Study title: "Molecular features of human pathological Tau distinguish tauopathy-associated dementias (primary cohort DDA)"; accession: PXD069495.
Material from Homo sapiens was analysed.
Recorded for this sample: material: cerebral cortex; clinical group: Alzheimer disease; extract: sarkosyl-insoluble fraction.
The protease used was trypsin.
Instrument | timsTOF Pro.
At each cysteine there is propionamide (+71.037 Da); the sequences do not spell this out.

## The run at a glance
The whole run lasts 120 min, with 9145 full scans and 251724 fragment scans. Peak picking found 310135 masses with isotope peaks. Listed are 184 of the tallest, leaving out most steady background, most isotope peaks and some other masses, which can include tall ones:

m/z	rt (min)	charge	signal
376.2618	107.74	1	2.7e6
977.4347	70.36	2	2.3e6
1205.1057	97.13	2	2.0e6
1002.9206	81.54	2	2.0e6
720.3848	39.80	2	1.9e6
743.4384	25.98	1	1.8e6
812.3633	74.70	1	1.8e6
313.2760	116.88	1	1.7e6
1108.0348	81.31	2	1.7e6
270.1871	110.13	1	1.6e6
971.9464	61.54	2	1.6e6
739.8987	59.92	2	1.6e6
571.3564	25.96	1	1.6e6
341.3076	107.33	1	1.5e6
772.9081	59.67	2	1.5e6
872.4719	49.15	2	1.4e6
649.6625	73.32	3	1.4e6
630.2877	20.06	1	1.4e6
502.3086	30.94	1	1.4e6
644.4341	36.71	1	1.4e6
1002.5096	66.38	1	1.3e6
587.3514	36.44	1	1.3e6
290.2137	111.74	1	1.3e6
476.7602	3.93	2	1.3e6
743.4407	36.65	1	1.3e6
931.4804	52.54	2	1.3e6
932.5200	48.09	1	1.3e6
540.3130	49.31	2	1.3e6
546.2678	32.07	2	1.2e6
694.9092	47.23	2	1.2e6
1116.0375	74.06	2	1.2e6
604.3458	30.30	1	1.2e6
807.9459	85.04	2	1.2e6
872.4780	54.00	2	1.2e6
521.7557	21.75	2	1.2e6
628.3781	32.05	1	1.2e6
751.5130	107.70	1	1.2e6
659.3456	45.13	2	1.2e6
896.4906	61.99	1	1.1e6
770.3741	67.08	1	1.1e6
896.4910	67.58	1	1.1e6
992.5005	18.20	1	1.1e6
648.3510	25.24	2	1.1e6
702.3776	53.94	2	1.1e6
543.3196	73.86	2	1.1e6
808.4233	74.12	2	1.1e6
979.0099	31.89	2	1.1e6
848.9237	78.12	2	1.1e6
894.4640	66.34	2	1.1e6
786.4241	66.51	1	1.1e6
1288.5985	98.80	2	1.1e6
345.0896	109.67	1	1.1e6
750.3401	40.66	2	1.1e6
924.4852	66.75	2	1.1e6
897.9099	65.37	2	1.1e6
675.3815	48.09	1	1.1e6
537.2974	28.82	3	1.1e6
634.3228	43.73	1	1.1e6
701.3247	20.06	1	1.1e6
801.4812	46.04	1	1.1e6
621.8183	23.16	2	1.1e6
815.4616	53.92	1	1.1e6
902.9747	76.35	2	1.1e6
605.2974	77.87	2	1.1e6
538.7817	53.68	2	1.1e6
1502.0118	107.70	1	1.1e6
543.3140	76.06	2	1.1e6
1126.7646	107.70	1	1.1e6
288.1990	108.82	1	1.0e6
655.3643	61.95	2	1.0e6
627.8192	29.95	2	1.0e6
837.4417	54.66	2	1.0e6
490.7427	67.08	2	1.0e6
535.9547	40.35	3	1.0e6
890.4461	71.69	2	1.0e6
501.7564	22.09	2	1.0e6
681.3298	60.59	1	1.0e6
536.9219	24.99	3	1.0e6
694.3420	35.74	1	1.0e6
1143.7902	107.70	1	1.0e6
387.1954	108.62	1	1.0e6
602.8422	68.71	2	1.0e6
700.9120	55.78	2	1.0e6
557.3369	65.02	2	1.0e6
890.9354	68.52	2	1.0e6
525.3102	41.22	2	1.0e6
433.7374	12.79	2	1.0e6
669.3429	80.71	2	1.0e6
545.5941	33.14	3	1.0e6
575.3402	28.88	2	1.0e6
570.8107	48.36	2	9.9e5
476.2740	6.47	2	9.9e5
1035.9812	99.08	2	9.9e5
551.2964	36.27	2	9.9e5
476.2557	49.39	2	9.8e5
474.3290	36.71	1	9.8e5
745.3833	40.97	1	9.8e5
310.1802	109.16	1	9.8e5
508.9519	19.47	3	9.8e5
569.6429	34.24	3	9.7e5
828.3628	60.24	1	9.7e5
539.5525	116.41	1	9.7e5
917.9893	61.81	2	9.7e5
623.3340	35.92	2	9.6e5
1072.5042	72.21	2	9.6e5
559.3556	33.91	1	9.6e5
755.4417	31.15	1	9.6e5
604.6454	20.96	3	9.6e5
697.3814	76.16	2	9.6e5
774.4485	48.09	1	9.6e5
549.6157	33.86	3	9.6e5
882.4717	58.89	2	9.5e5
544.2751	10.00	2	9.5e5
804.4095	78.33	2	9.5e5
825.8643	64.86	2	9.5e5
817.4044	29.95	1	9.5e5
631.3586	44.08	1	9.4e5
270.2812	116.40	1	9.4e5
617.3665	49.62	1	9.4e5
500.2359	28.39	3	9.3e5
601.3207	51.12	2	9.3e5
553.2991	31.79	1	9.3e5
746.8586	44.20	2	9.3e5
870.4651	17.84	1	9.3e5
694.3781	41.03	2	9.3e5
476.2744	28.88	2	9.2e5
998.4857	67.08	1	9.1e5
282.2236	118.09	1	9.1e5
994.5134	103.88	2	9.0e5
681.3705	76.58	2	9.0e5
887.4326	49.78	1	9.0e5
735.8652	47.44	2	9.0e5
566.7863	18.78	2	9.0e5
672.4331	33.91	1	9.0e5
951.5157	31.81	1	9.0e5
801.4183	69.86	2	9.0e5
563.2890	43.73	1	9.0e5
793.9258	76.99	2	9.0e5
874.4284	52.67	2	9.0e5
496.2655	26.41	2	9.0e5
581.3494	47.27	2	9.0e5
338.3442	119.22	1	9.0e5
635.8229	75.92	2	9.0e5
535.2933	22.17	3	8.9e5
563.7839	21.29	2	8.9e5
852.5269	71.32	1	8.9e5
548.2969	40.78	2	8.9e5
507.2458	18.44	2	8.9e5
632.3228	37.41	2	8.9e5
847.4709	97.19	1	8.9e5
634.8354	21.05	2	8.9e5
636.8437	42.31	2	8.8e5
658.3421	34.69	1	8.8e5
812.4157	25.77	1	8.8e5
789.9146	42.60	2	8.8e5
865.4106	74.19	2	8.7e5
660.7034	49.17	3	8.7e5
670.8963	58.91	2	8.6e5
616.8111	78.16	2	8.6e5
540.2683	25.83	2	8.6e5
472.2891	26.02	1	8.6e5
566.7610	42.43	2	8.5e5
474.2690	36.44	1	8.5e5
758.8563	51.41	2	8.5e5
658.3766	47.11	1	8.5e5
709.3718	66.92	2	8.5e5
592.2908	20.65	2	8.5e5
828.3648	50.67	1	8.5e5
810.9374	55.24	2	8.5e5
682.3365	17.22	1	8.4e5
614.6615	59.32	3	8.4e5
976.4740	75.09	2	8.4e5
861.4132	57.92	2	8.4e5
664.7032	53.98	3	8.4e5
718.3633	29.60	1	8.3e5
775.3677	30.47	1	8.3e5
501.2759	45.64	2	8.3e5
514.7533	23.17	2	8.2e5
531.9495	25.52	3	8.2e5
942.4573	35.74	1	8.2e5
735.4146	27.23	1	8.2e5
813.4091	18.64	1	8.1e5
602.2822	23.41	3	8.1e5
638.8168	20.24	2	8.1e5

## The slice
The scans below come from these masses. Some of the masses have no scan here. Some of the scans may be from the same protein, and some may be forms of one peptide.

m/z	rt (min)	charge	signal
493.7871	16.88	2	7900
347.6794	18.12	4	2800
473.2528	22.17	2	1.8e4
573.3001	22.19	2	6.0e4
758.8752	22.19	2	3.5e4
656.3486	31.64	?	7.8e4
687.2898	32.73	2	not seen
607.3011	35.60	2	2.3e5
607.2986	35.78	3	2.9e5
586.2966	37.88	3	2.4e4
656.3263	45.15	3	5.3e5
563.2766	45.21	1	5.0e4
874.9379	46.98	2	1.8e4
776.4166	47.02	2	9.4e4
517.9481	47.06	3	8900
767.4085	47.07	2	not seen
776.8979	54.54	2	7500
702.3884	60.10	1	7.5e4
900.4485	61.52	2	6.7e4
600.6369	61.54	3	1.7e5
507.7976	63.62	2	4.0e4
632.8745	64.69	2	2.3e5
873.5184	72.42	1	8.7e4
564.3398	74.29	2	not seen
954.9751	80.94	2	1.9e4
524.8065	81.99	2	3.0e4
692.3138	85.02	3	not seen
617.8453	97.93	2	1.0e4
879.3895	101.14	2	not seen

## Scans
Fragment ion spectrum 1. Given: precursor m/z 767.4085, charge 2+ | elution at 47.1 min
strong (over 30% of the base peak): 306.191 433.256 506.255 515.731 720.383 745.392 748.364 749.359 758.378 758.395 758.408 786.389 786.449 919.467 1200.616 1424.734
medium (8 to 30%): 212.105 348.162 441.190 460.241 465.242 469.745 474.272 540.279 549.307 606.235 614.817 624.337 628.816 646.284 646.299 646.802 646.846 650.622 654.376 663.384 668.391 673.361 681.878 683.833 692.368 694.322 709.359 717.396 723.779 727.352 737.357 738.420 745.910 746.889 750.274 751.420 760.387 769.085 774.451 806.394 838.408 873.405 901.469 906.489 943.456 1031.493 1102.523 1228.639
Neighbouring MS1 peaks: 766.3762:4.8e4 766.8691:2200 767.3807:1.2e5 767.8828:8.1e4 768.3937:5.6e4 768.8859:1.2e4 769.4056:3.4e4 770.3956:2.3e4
Possible peptides:
* HT[Dehydrated]LVEADIGIQAER | 40%
What each peak is:
* 786.449 = y7
* 748.364 = b7
* 433.256 = b4
* 758.395 = parent-H2O^2
* 1200.616 = y11
* 306.191 = a3
* 673.361 = y6
* 901.469 = y8

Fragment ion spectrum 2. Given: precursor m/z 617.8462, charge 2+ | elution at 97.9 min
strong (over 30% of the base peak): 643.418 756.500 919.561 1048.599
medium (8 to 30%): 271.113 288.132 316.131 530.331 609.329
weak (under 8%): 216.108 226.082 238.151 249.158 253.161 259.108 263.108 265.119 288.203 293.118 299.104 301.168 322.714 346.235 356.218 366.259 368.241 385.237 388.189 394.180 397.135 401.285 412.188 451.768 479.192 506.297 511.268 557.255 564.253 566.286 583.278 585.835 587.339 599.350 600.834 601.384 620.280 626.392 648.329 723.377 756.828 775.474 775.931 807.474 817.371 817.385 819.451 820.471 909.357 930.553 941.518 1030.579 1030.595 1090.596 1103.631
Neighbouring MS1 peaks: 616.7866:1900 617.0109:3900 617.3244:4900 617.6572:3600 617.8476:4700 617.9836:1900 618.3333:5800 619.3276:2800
Possible peptides:
* WEYLLELLR | 99%
What each peak is:
* 919.561 = y7
* 643.418 = y5
* 1048.599 = y8
* 756.500 = y6
* 316.131 = b2
* 530.331 = y4
* 609.329 = parent-NH3^2
* 288.132 = a2
* 479.192 = b3
* 401.285 = y3
* 1030.595 = y8-H2O
* 451.768 = y7-NH3^2
* 626.392 = y5-NH3
* 356.218 = internal-LLE
* 288.203 = y2

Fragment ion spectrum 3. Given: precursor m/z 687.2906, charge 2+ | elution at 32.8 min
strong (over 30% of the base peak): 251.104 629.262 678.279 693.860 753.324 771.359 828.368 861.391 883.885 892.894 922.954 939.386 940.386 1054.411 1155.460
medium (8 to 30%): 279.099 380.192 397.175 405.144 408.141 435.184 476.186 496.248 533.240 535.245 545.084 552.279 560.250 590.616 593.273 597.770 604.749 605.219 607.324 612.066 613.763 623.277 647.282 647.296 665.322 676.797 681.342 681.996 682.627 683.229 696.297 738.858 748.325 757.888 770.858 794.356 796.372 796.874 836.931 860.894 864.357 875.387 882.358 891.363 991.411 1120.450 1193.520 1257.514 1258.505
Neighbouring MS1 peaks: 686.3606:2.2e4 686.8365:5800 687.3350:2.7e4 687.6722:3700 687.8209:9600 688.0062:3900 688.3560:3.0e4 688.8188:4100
Possible peptides:
* FATDGEGYKPCD | 99%
What each peak is:
* 753.324 = y6
* 1054.411 = y9
* 1155.460 = y10
* 939.386 = y8
* 678.279 = b7
* 533.240 = y4
* 405.144 = y3
* 696.297 = y5
* 882.358 = y7
* 613.763 = y11^2
* 604.749 = y11-H2O^2
* 435.184 = b4
* 864.357 = y7-H2O

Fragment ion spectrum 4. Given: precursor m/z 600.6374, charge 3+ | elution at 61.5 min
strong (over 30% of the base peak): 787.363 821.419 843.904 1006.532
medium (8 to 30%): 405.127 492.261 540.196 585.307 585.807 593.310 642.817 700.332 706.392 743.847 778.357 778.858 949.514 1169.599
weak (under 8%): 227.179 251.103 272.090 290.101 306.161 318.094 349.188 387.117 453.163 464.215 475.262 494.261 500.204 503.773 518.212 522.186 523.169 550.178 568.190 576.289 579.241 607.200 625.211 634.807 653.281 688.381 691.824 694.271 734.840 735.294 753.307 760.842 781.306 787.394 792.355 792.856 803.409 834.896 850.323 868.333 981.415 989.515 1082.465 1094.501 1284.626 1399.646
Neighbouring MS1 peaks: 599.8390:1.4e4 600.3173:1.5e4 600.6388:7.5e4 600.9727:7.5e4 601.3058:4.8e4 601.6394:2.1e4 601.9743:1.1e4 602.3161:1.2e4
Possible peptides:
* ILSSDDYGKDLTSVMR | 99%
What each peak is:
* 787.363 = y14^2
* 821.419 = y7
* 1006.532 = y9
* 843.904 = y15^2
* 706.392 = y6
* 593.310 = y5
* 405.127 = internal-SSDD
* 743.847 = y13^2
* 492.261 = y4
* 585.807 = y10^2 iso1
* 949.514 = y8
* 585.307 = y10^2
* 700.332 = y12^2
* 642.817 = y11^2
* 1169.599 = y10
* 778.858 = y14-H2O^2 iso1
* 778.357 = y14-H2O^2
* 834.896 = y15-H2O^2
* 318.094 = internal-SDD
* 475.262 = y8^2
* 503.773 = y9^2
* 1284.626 = y11
* 464.215 = internal-DYGK
* 290.101 = internal-SSD
* 734.840 = y13-H2O^2
* 306.161 = y2
* 989.515 = y9-NH3
* 691.824 = y12-NH3^2
* 1094.501 = b10
* 272.090 = internal-SSD-H2O
* 803.409 = y7-H2O
* 349.188 = internal-YGK
* 1399.646 = y12
* 688.381 = y6-H2O

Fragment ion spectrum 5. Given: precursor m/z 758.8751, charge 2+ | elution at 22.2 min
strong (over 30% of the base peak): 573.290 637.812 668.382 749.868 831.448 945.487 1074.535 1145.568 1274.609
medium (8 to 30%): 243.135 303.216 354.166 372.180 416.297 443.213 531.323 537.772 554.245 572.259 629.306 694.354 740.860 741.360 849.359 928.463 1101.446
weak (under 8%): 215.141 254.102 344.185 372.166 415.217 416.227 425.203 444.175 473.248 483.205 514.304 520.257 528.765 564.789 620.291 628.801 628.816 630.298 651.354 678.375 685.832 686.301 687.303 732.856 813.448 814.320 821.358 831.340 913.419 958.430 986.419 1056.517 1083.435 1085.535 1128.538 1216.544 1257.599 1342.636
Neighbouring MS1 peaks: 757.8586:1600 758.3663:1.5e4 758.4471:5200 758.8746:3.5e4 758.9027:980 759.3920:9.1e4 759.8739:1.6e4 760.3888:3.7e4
Possible peptides:
* ELEAENYHDIKR | 99%
What each peak is:
* 749.868 = parent-H2O^2
* 668.382 = y5
* 945.487 = y7
* 573.290 = y9^2
* 637.812 = y10^2
* 1074.535 = y8
* 1145.568 = y9
* 831.448 = y6
* 1274.609 = y10
* 531.323 = y4
* 694.354 = y11^2
* 416.297 = y3
* 372.180 = b3
* 354.166 = b3-H2O
* 629.306 = y10-NH3^2
* 849.359 = b7
* 554.245 = b5-H2O
* 928.463 = y7-NH3
* 1101.446 = b9
* 572.259 = b5
* 303.216 = y2
* 443.213 = b4
* 537.772 = y8^2
* 243.135 = b2
* 215.141 = a2
* 528.765 = y8-H2O^2
* 1128.538 = y9-NH3
* 628.801 = y10-H2O^2
* 986.419 = b8
* 1083.435 = b9-H2O
* 473.248 = y7^2
* 425.203 = b4-H2O
* 1056.517 = y8-H2O
* 1257.599 = y10-NH3
* 344.185 = a3
* 685.832 = y11-NH3^2
* 686.301 = b6
* 1342.636 = b11
* 416.227 = y6^2
* 514.304 = y4-NH3
* 958.430 = a8
* 415.217 = a4
* 831.340 = b7-H2O
* 813.448 = y6-H2O
* 651.354 = y5-NH3
* 444.175 = internal-EAEN

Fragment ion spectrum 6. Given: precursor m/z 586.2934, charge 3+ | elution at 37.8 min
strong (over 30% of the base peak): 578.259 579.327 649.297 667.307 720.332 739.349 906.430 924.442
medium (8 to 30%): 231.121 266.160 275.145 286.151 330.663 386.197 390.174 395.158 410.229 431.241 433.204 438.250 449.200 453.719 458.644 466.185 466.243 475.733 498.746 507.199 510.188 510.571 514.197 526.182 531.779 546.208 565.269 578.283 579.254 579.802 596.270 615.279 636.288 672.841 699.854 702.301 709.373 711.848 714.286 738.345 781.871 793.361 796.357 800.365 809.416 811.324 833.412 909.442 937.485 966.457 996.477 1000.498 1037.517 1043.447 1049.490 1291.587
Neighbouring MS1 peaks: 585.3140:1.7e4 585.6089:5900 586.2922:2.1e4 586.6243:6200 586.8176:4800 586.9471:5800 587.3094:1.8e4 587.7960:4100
Possible peptides: no confident match

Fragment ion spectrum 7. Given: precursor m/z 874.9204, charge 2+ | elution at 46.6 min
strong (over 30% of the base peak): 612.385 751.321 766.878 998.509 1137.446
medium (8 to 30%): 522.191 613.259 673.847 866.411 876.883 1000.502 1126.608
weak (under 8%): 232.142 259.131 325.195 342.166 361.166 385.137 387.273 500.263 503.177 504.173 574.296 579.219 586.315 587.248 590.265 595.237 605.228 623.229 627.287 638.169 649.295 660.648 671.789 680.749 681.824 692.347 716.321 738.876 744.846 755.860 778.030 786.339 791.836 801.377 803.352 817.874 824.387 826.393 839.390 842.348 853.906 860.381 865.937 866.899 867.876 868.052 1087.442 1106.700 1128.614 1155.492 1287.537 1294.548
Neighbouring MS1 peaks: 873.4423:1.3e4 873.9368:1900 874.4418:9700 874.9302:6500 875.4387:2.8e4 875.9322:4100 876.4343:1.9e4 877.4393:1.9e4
Possible peptides:
* TDGEGYKPCDPQVIR | 99%
What each peak is:
* 612.385 = y5
* 998.509 = y8
* 751.321 = b7
* 1137.446 = b10
* 766.878 = y13^2
* 866.411 = parent-NH3^2
* 1126.608 = y9
* 673.847 = y11^2
* 824.387 = y14^2
* 605.228 = b6-H2O
* 623.229 = b6
* 595.237 = a6
* 385.137 = b4-H2O
* 387.273 = y3

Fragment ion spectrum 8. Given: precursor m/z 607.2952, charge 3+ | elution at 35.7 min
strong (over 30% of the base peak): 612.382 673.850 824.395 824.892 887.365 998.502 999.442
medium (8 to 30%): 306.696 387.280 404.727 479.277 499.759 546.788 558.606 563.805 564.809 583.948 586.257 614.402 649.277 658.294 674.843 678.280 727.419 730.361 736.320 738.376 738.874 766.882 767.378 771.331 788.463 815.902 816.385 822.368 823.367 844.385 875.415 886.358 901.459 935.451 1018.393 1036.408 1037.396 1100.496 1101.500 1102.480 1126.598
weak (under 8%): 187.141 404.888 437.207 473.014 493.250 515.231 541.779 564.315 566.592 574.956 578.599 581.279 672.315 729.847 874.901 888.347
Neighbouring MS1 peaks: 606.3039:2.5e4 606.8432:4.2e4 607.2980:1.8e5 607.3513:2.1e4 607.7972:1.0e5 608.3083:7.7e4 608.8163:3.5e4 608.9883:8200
Compared with scan 7, the neutral mass is about 71.04 Da heavier. The peaks in common include scan 7's y5, y8, y9, y11^2, y13^2 and y14^2. Moved by the same mass: scan 7's b7 to 822.368 (b8 here).
Possible peptides:
* ATDGEGYKPCDPQVIR | 99%
What each peak is:
* 612.382 = y5
* 998.502 = y8
* 824.892 = y14^2 iso1
* 673.850 = y11^2
* 824.395 = y14^2
* 767.378 = y13^2 iso1
* 766.882 = y13^2
* 306.696 = y5^2
* 823.367 = b15^2
* 738.874 = y12^2 iso1
* 822.368 = b8
* 1126.598 = y9
* 563.805 = y9^2
* 727.419 = y6
* 499.759 = y8^2
* 738.376 = y12^2
* 901.459 = y7
* 874.901 = y15^2
* 515.231 = internal-KPCD
* 729.847 = y12-NH3^2

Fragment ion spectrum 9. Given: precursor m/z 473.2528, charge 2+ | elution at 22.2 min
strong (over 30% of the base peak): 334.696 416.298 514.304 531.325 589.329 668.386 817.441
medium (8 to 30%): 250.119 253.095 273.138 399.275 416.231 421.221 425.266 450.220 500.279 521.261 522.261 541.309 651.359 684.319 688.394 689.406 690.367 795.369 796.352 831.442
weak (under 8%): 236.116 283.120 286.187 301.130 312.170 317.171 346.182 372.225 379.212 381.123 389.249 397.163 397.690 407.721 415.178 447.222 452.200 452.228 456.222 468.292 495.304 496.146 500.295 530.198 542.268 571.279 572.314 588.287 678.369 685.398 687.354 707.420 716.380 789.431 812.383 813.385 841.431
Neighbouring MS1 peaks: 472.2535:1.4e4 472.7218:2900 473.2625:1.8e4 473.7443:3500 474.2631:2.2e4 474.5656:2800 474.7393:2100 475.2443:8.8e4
Compared with scan 5, the neutral mass is about 571.24 Da lighter. The peaks in common include scan 5's y3, y4, y5, y6 and y6^2. Shifted by that mass: that scan's b8 to 415.178 (b3 here), b9 to 530.198 (b4 here).
Possible peptides:
* NYHDIKR | 90%
What each peak is:
* 531.325 = y4
* 668.386 = y5
* 416.298 = y3
* 514.304 = y4-NH3
* 334.696 = y5^2
* 416.231 = y6^2
* 651.359 = y5-NH3
* 250.119 = a2
* 253.095 = internal-HD
* 399.275 = y3-NH3
* 831.442 = y6
* 286.187 = y2-NH3
* 407.721 = y6-NH3^2
* 397.163 = b3-H2O
* 301.130 = internal-YH
* 530.198 = b4
* 415.178 = b3

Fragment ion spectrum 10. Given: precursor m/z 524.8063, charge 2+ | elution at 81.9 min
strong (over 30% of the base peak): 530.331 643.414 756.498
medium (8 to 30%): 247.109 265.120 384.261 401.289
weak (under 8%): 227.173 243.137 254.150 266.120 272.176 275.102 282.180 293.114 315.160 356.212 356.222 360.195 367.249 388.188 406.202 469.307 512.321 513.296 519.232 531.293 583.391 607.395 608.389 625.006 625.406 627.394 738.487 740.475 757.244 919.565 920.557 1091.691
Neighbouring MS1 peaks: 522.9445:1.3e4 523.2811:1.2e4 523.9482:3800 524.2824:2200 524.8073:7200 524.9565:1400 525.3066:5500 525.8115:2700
Relative to scan 2, this peptide measures about 186.08 Da lighter. The peaks in common include that scan's y3, y4, y5, y6 and y7. Shifted by that mass: scan 2's b3 to 293.114 (b2 here).
Possible peptides:
* EYLLELLR | 99%
What each peak is:
* 643.414 = y5
* 530.331 = y4
* 756.498 = y6
* 401.289 = y3
* 265.120 = a2
* 384.261 = y3-NH3
* 919.565 = y7
* 388.188 = b3-H2O
* 625.406 = y5-H2O
* 469.307 = internal-LLEL
* 738.487 = y6-H2O
* 293.114 = b2
* 275.102 = b2-H2O
* 512.321 = y4-H2O
* 243.137 = internal-LE
* 406.202 = b3

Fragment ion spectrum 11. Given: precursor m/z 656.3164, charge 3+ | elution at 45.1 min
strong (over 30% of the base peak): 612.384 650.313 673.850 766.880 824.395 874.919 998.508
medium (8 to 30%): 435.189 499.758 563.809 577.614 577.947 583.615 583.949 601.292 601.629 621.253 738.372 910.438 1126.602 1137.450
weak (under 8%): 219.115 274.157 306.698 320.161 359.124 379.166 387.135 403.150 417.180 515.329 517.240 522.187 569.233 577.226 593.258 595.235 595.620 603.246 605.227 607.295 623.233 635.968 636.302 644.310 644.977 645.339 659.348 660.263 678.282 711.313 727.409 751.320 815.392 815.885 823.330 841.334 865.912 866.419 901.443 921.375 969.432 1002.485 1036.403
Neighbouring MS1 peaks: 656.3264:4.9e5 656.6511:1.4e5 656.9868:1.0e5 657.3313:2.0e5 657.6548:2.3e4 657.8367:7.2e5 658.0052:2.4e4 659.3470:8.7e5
Relative to scan 8, the neutral mass is about 147.06 Da heavier. Recurring here: scan 8's y8^2, y9, y9^2, y11^2, y12^2, y13^2, y14^2 and y15^2. Moved by the same mass: that scan's b8 to 969.432 (b9 here).
Possible peptides:
* FATDGEGYKPCDPQVIR | 99%
What each peak is:
* 874.919 = y15^2
* 612.384 = y5
* 650.313 = parent-H2O^3
* 766.880 = y13^2
* 824.395 = y14^2
* 673.850 = y11^2
* 998.508 = y8
* 910.438 = y16^2
* 583.949 = y15^3 iso1
* 738.372 = y12^2
* 499.758 = y8^2
* 583.615 = y15^3
* 563.809 = y9^2
* 621.253 = b6
* 435.189 = b4
* 1126.602 = y9
* 866.419 = y15-H2O^2 iso1
* 727.409 = y6
* 678.282 = b7
* 219.115 = b2
* 320.161 = b3
* 645.339 = y10^2
* 815.885 = y14-NH3^2
* 417.180 = b4-H2O
* 603.246 = b6-H2O
* 865.912 = y15-H2O^2
* 841.334 = b8
* 607.295 = y16^3
* 815.392 = y14-H2O^2
* 823.330 = b8-H2O
* 593.258 = a6
* 387.135 = internal-PCD
* 306.698 = y5^2
* 660.263 = b7-H2O
* 969.432 = b9
* 711.313 = internal-PCDPQV
* 515.329 = y4

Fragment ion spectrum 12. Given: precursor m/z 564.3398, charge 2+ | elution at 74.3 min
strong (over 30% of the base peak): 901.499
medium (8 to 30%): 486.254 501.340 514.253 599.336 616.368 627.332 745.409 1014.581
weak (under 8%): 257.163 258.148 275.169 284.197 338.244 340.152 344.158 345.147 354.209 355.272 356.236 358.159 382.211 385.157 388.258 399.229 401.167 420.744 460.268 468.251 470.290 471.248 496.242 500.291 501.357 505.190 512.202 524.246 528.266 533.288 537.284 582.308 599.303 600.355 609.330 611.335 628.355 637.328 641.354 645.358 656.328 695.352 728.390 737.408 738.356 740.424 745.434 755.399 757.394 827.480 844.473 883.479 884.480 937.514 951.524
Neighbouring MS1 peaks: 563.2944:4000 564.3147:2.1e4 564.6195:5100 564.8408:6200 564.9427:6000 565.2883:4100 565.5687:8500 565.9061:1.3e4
Possible peptides:
* LLGVEDLLQK | 99%
What each peak is:
* 901.499 = y8
* 745.409 = y6
* 1014.581 = y9
* 627.332 = b6
* 599.336 = y5-NH3
* 501.340 = y4
* 616.368 = y5
* 388.258 = y3
* 884.480 = y8-NH3
* 471.248 = internal-EDLL
* 740.424 = b7
* 844.473 = y7
* 728.390 = y6-NH3
* 284.197 = b3
* 358.159 = internal-EDL
* 883.479 = y8-H2O
* 401.167 = internal-GVED
* 258.148 = y2-NH3
* 609.330 = b6-H2O
* 257.163 = y2-H2O
* 275.169 = y2
* 340.152 = internal-EDL-H2O

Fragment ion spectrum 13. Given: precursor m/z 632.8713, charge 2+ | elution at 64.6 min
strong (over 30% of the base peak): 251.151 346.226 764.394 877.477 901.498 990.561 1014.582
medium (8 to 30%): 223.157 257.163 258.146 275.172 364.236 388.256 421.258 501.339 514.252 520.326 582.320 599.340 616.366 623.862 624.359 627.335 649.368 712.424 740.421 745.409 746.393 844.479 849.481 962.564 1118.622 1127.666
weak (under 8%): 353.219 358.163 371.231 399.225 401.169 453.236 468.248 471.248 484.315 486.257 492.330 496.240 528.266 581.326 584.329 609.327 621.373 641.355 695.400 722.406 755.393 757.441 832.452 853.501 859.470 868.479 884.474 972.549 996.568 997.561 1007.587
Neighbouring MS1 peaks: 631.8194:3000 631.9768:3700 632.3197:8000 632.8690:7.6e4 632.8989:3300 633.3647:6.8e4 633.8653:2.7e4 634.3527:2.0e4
Relative to scan 12, the neutral mass is about 137.06 Da heavier. Recurring here: that scan's y2, y3, y4, y5, y6, y7, y8 and y9. Moved by the same mass: scan 12's b3 to 421.258 (b4 here), b6 to 764.394 (b7 here), b7 to 877.477 (b8 here).
Possible peptides:
* HLLGVEDLLQK | 99%
What each peak is:
* 1014.582 = y9
* 764.394 = b7
* 901.498 = y8
* 877.477 = b8
* 251.151 = b2
* 346.226 = b3-H2O
* 990.561 = b9
* 1127.666 = y10
* 520.326 = b5
* 501.339 = y4
* 223.157 = a2
* 745.409 = y6
* 364.236 = b3
* 388.256 = y3
* 599.340 = y5-NH3
* 258.146 = y2-NH3
* 616.366 = y5
* 849.481 = a8
* 649.368 = b6
* 624.359 = parent-NH3^2
* 421.258 = b4
* 844.479 = y7
* 275.172 = y2
* 257.163 = y2-H2O
* 962.564 = a9
* 1118.622 = b10
* 623.862 = parent-H2O^2
* 997.561 = y9-NH3
* 859.470 = b8-H2O
* 492.330 = a5
* 399.225 = internal-LGVE
* 884.474 = y8-NH3
* 401.169 = internal-GVED
* 484.315 = y4-NH3
* 972.549 = b9-H2O
* 358.163 = internal-EDL
* 371.231 = y3-NH3
* 471.248 = internal-EDLL
* 996.568 = y9-H2O
* 621.373 = a6

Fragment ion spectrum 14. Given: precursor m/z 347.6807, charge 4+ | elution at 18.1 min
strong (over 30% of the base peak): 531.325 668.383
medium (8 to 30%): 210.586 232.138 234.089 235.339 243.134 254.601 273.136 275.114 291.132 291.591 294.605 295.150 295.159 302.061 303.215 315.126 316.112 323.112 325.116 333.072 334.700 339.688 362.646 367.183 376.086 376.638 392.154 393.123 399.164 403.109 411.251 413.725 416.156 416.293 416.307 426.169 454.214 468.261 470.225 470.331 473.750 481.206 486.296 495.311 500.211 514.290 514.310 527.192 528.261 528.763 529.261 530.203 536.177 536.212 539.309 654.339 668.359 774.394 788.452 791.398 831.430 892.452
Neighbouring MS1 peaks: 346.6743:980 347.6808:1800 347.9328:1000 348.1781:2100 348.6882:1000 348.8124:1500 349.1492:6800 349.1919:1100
Compared with scan 5, this peptide measures about 129.04 Da lighter. Recurring here: scan 5's y2, y3, y4 and y5. Moved by the same mass: that scan's b3 to 243.134 (b2 here).
Possible peptides:
* LEAENYHDIKR | 99%
What each peak is:
* 531.325 = y4
* 668.383 = y5
* 529.261 = y8-NH3^2
* 416.156 = internal-YHD
* 303.215 = y2
* 334.700 = y5^2
* 528.763 = y8-H2O^2
* 243.134 = b2
* 416.293 = y3
* 530.203 = internal-NYHD

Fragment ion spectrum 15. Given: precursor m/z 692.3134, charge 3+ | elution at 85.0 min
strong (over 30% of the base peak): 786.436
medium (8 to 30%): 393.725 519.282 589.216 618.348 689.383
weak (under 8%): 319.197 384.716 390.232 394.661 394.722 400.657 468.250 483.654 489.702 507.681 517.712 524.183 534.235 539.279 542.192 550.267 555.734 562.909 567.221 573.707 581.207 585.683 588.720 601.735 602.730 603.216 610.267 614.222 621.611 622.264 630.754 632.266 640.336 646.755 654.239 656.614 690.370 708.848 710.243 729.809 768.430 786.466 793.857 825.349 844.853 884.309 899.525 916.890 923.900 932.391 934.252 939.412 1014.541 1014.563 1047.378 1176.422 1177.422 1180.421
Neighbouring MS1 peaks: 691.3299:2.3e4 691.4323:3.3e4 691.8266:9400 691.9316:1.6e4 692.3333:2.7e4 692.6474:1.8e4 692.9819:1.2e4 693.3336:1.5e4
Possible peptides:
* LVSQDNFGFDLPAVEAATK with an iron(III) ion in place of three protons (+52.911 Da) (unlocalised) | 90%
What each peak is:
* 786.436 = y8
* 393.725 = y8^2
* 618.348 = y6
* 689.383 = y7
* 519.282 = y5
* 1177.422 = b10 iso1
* 710.243 = b6
* 899.525 = y9
* 768.430 = y8-H2O
* 1014.541 = y10
* 1176.422 = b10
* 390.232 = y4
* 319.197 = y3
* 468.250 = internal-PAVEA
* 384.716 = y8-H2O^2

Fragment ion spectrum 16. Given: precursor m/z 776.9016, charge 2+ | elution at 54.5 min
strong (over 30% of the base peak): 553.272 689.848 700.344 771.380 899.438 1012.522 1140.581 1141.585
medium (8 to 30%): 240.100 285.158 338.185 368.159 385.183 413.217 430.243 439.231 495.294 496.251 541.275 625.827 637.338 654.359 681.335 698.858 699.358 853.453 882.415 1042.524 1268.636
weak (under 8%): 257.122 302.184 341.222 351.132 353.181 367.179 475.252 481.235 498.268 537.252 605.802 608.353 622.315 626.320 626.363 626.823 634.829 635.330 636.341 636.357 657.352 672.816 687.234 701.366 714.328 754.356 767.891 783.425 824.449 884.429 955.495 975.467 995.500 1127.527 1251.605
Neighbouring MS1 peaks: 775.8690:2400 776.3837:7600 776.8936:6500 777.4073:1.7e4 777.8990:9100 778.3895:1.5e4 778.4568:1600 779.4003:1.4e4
Possible peptides:
* GVQQQLQAFNTYR | 99%
What each peak is:
* 899.438 = y7
* 771.380 = y6
* 700.344 = y5
* 1012.522 = y8
* 1140.581 = y9
* 553.272 = y4
* 689.848 = y11-H2O^2
* 654.359 = b6
* 1268.636 = y10
* 882.415 = y7-NH3
* 285.158 = b3
* 439.231 = y3
* 541.275 = b5
* 338.185 = y2
* 385.183 = internal-QQQ
* 625.827 = y10-H2O^2
* 699.358 = y11^2 iso1
* 637.338 = b6-NH3
* 698.858 = y11^2
* 853.453 = b8
* 413.217 = b4
* 754.356 = y6-NH3
* 1251.605 = y10-NH3
* 498.268 = internal-QQQL
* 626.363 = a6
* 636.341 = b6-H2O
* 995.500 = y8-NH3
* 635.330 = y10^2 iso1
* 634.829 = y10^2
* 626.823 = y10-NH3^2 iso1
* 626.320 = y10-NH3^2
* 767.891 = parent-H2O^2

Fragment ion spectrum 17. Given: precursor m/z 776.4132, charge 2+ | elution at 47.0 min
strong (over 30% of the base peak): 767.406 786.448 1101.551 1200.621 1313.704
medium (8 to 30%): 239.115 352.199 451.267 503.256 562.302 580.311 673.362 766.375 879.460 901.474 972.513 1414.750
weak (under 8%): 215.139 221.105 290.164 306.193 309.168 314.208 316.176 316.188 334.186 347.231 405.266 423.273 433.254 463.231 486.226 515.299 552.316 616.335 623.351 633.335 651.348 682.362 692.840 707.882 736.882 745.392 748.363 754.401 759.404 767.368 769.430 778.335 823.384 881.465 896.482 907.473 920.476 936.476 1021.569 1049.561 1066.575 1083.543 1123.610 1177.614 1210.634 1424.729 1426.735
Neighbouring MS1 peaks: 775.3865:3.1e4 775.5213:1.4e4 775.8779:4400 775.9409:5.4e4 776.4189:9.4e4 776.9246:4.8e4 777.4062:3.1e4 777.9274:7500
Possible peptides:
* HTLVEADIGIQAER | 99%
What each peak is:
* 767.406 = parent-H2O^2
* 1101.551 = y10
* 1313.704 = y12
* 786.448 = y7
* 1200.621 = y11
* 972.513 = y9
* 451.267 = b4
* 673.362 = y6
* 766.375 = b7
* 580.311 = b5
* 901.474 = y8
* 352.199 = b3
* 239.115 = b2
* 1414.750 = y13
* 562.302 = b5-H2O
* 879.460 = b8
* 503.256 = y4
* 423.273 = a4
* 651.348 = b6
* 936.476 = b9
* 433.254 = b4-H2O
* 633.335 = b6-H2O
* 748.363 = b7-H2O
* 552.316 = a5
* 221.105 = b2-H2O
* 1049.561 = b10
* 616.335 = y5
* 486.226 = y4-NH3
* 215.139 = internal-TL
* 314.208 = internal-TLV
* 334.186 = b3-H2O
* 769.430 = y7-NH3
* 623.351 = a6
* 707.882 = y13^2
* 1021.569 = a10
* 1177.614 = b11
* 1083.543 = y10-H2O

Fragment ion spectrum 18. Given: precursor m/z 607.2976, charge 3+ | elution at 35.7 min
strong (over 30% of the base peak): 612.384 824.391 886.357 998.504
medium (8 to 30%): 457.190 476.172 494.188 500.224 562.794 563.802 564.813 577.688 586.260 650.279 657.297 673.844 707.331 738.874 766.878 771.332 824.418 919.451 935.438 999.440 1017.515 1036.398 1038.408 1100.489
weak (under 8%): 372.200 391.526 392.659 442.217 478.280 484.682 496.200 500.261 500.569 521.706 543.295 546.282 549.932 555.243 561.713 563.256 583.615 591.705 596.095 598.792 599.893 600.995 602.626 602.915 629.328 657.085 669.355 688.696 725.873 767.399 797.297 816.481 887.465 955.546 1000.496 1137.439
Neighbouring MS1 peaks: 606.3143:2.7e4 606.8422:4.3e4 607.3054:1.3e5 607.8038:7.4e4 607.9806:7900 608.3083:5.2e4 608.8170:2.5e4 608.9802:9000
Same precursor as scan 8 and at about the same time. Recurring here: that scan's y5, y8, y9^2, y11^2, y13^2 and y14^2.
Possible peptides:
* ATDGEGYKPCDPQVIR | 90%
What each peak is:
* 612.384 = y5
* 824.391 = y14^2
* 998.504 = y8
* 673.844 = y11^2
* 766.878 = y13^2
* 563.802 = y9^2
* 549.932 = y14^3
* 583.615 = y15^3

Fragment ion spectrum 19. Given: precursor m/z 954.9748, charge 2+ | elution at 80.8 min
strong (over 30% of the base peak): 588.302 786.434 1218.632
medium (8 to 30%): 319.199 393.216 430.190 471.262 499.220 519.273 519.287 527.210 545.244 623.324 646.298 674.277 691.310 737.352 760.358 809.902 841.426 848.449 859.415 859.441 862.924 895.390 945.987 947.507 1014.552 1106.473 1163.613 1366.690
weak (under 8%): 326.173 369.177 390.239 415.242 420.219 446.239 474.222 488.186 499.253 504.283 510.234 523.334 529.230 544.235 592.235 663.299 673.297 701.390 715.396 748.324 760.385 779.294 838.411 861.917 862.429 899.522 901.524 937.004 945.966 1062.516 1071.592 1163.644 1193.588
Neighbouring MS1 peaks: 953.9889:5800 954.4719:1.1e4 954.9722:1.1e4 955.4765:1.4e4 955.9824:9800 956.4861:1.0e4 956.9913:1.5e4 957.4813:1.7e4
Against scan 15, the neutral mass is about 165.98 Da lighter. Shared peaks include scan 15's y3, y4, y5, y8, y9 and y10.
Possible peptides:
* VSQDNFGFDLPAVEAATK | 99%
What each peak is:
* 786.434 = y8
* 1218.632 = y12
* 1014.552 = y10
* 674.277 = b6-NH3
* 430.190 = b4
* 1106.473 = b10-NH3
* 527.210 = b5-NH3
* 691.310 = b6
* 319.199 = y3
* 519.273 = y5
* 895.390 = b8
* 945.966 = parent-H2O^2
* 899.522 = y9
* 861.917 = y16^2
* 326.173 = internal-DLP
* 673.297 = b6-H2O
* 544.235 = b5
* 748.324 = b7
* 390.239 = y4

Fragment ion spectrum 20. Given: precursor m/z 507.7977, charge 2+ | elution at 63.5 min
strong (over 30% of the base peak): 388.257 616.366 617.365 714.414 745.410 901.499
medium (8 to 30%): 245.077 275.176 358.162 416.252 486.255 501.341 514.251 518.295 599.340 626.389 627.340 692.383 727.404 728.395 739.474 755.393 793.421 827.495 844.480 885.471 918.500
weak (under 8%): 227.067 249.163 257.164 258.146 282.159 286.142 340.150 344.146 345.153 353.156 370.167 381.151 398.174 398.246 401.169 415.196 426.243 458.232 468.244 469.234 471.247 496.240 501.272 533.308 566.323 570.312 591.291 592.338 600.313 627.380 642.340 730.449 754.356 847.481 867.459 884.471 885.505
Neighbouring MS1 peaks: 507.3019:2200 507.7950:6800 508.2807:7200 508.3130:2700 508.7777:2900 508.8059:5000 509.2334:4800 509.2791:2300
Against scan 12, this peptide measures about 113.08 Da lighter. Shared peaks include scan 12's y2, y3, y4, y5, y6, y7 and y8. Shifted by that mass: scan 12's b6 to 514.251 (b5 here), b7 to 627.340 (b6 here).
Possible peptides:
* LGVEDLLQK | 99%
What each peak is:
* 901.499 = y8
* 745.410 = y6
* 388.257 = y3
* 616.366 = y5
* 844.480 = y7
* 501.341 = y4
* 627.340 = b6
* 514.251 = b5
* 275.176 = y2
* 727.404 = y6-H2O
* 245.077 = internal-ED
* 486.255 = a5
* 599.340 = y5-NH3
* 358.162 = internal-EDL
* 344.146 = internal-VED
* 471.247 = internal-EDLL
* 884.471 = y8-NH3
* 340.150 = internal-EDL-H2O
* 258.146 = y2-NH3
* 496.240 = b5-H2O
* 286.142 = internal-GVE
* 401.169 = internal-GVED
* 227.067 = internal-ED-H2O

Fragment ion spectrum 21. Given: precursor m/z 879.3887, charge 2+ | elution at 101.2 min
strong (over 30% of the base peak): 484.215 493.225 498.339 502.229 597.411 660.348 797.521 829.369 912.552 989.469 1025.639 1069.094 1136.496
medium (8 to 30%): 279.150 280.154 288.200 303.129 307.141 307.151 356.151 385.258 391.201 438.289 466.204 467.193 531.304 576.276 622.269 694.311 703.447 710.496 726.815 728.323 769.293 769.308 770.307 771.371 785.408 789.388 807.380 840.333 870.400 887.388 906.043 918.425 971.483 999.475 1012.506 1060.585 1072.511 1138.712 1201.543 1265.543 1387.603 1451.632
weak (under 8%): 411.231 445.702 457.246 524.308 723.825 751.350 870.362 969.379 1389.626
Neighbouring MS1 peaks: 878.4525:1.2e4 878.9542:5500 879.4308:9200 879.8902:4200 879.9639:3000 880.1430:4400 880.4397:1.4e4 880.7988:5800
Possible peptides:
* [Formyl]-FFWEMAEEEGWIR | 50%
What each peak is:
* 989.469 = y8
* 660.348 = y5
* 918.425 = y7
* 531.304 = y4
* 840.333 = b6
* 789.388 = y6
* 769.308 = b5
* 288.200 = y2
* 771.371 = y6-H2O
* 969.379 = b7

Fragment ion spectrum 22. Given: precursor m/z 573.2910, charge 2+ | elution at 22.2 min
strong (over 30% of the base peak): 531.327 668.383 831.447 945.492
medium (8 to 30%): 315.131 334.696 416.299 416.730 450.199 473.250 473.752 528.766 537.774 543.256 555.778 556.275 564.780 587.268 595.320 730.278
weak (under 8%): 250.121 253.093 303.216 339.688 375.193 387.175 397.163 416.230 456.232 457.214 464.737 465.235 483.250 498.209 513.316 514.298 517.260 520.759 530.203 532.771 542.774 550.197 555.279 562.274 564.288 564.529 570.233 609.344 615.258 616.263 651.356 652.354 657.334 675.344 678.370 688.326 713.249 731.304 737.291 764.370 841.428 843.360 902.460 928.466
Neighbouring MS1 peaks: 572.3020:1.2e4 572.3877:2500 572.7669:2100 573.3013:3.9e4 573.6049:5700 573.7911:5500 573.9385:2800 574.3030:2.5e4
Against scan 9, the neutral mass is about 200.08 Da heavier. Shared peaks include that scan's y3, y4, y5, y5^2, y6 and y6^2. Shifted by that mass: scan 9's b3 to 615.258 (b5 here), b4 to 730.278 (b6 here).
Possible peptides:
* AENYHDIKR | 99%
What each peak is:
* 668.383 = y5
* 531.327 = y4
* 945.492 = y7
* 831.447 = y6
* 416.299 = y3
* 537.774 = y8^2
* 334.696 = y5^2
* 473.752 = y7^2 iso1
* 473.250 = y7^2
* 315.131 = b3
* 564.780 = parent-NH3^2
* 528.766 = y8-H2O^2
* 730.278 = b6
* 514.298 = y4-NH3
* 416.230 = y6^2
* 843.360 = b7
* 928.466 = y7-NH3
* 564.288 = parent-H2O^2
* 530.203 = internal-NYHD
* 651.356 = y5-NH3
* 713.249 = b6-NH3
* 615.258 = b5
* 464.737 = y7-NH3^2
* 253.093 = internal-HD
* 303.216 = y2
* 513.316 = y4-H2O

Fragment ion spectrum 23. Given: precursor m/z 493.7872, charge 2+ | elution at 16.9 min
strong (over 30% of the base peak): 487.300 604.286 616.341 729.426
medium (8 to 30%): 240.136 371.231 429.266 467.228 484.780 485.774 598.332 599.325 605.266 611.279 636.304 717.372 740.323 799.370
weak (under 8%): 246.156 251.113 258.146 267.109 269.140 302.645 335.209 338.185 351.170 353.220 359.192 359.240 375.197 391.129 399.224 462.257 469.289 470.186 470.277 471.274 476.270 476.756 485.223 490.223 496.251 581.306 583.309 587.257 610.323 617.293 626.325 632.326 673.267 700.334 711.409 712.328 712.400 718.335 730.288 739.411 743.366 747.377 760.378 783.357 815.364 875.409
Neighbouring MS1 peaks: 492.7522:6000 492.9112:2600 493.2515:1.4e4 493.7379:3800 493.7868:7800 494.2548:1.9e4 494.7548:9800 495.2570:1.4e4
Possible peptides:
* EKLEQLAR | 99%
What each peak is:
* 729.426 = y6
* 616.341 = y5
* 487.300 = y4
* 598.332 = y5-H2O
* 484.780 = parent-H2O^2
* 429.266 = y7^2
* 371.231 = b3
* 599.325 = y5-NH3
* 240.136 = b2-H2O
* 246.156 = y2
* 359.240 = y3
* 712.400 = y6-NH3
* 470.277 = y4-NH3
* 353.220 = b3-H2O
* 469.289 = y4-H2O
* 711.409 = y6-H2O
* 610.323 = b5-H2O
* 258.146 = b2

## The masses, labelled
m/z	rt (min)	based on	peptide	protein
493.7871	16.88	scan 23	EKLEQLAR	SPTBN1 (or a close relative)
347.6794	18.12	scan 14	LEAENYHDIKR	SPTBN1
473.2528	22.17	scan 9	NYHDIKR	SPTBN1
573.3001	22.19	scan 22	AENYHDIKR	SPTBN1
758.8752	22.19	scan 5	ELEAENYHDIKR	SPTBN1
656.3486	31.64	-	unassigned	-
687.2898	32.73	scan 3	FATDGEGYKPCD	SPTBN1
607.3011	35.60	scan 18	ATDGEGYKPCDPQVIR	SPTBN1
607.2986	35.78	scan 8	ATDGEGYKPCDPQVIR	SPTBN1
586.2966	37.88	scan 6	unassigned	-
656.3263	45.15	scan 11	FATDGEGYKPCDPQVIR	SPTBN1
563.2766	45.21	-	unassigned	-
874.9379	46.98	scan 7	TDGEGYKPCDPQVIR	SPTBN1
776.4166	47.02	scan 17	HTLVEADIGIQAER	SPTBN1
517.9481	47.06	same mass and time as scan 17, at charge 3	HTLVEADIGIQAER	SPTBN1
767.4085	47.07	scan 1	HT[Dehydrated]LVEADIGIQAER (only a guess)	SPTBN1, if the peptide is right
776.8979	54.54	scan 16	GVQQQLQAFNTYR	SPTBN1
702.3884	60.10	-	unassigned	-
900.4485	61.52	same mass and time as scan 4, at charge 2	ILSSDDYGKDLTSVMR	SPTBN1
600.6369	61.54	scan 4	ILSSDDYGKDLTSVMR	SPTBN1
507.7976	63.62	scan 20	LGVEDLLQK	SPTBN1
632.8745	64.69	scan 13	HLLGVEDLLQK	SPTBN1
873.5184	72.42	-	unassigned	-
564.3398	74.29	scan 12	LLGVEDLLQK	SPTBN1
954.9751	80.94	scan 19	VSQDNFGFDLPAVEAATK	SPTBN1
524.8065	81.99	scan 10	EYLLELLR	SPTBN1
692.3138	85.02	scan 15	LVSQDNFGFDLPAVEAATK plus an iron(III) ion in place of three protons (+52.911 Da), site not determined	SPTBN1
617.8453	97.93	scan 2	WEYLLELLR	SPTBN1
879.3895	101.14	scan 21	[Formyl]-FFWEMAEEEGWIR (uncertain)	SPTBN1, if the peptide is right

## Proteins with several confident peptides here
- Scans 2, 3, 4, 5, 7, 8, 9, 10, 11, 12, 13, 14, 15, 16, 17, 18, 19, 20, 22 and 23: 19 peptides of Spectrin beta chain, non-erythrocytic 1 (SPTBN1, Q01082). These scans cover residues 336-348, 418-425, 444-462, 487-498, 510-518, 559-583, 594-610 and 660-675 of its 2364 residues. 1 of the peptides could also come from a close relative. Scans 1 and 21 may belong here too.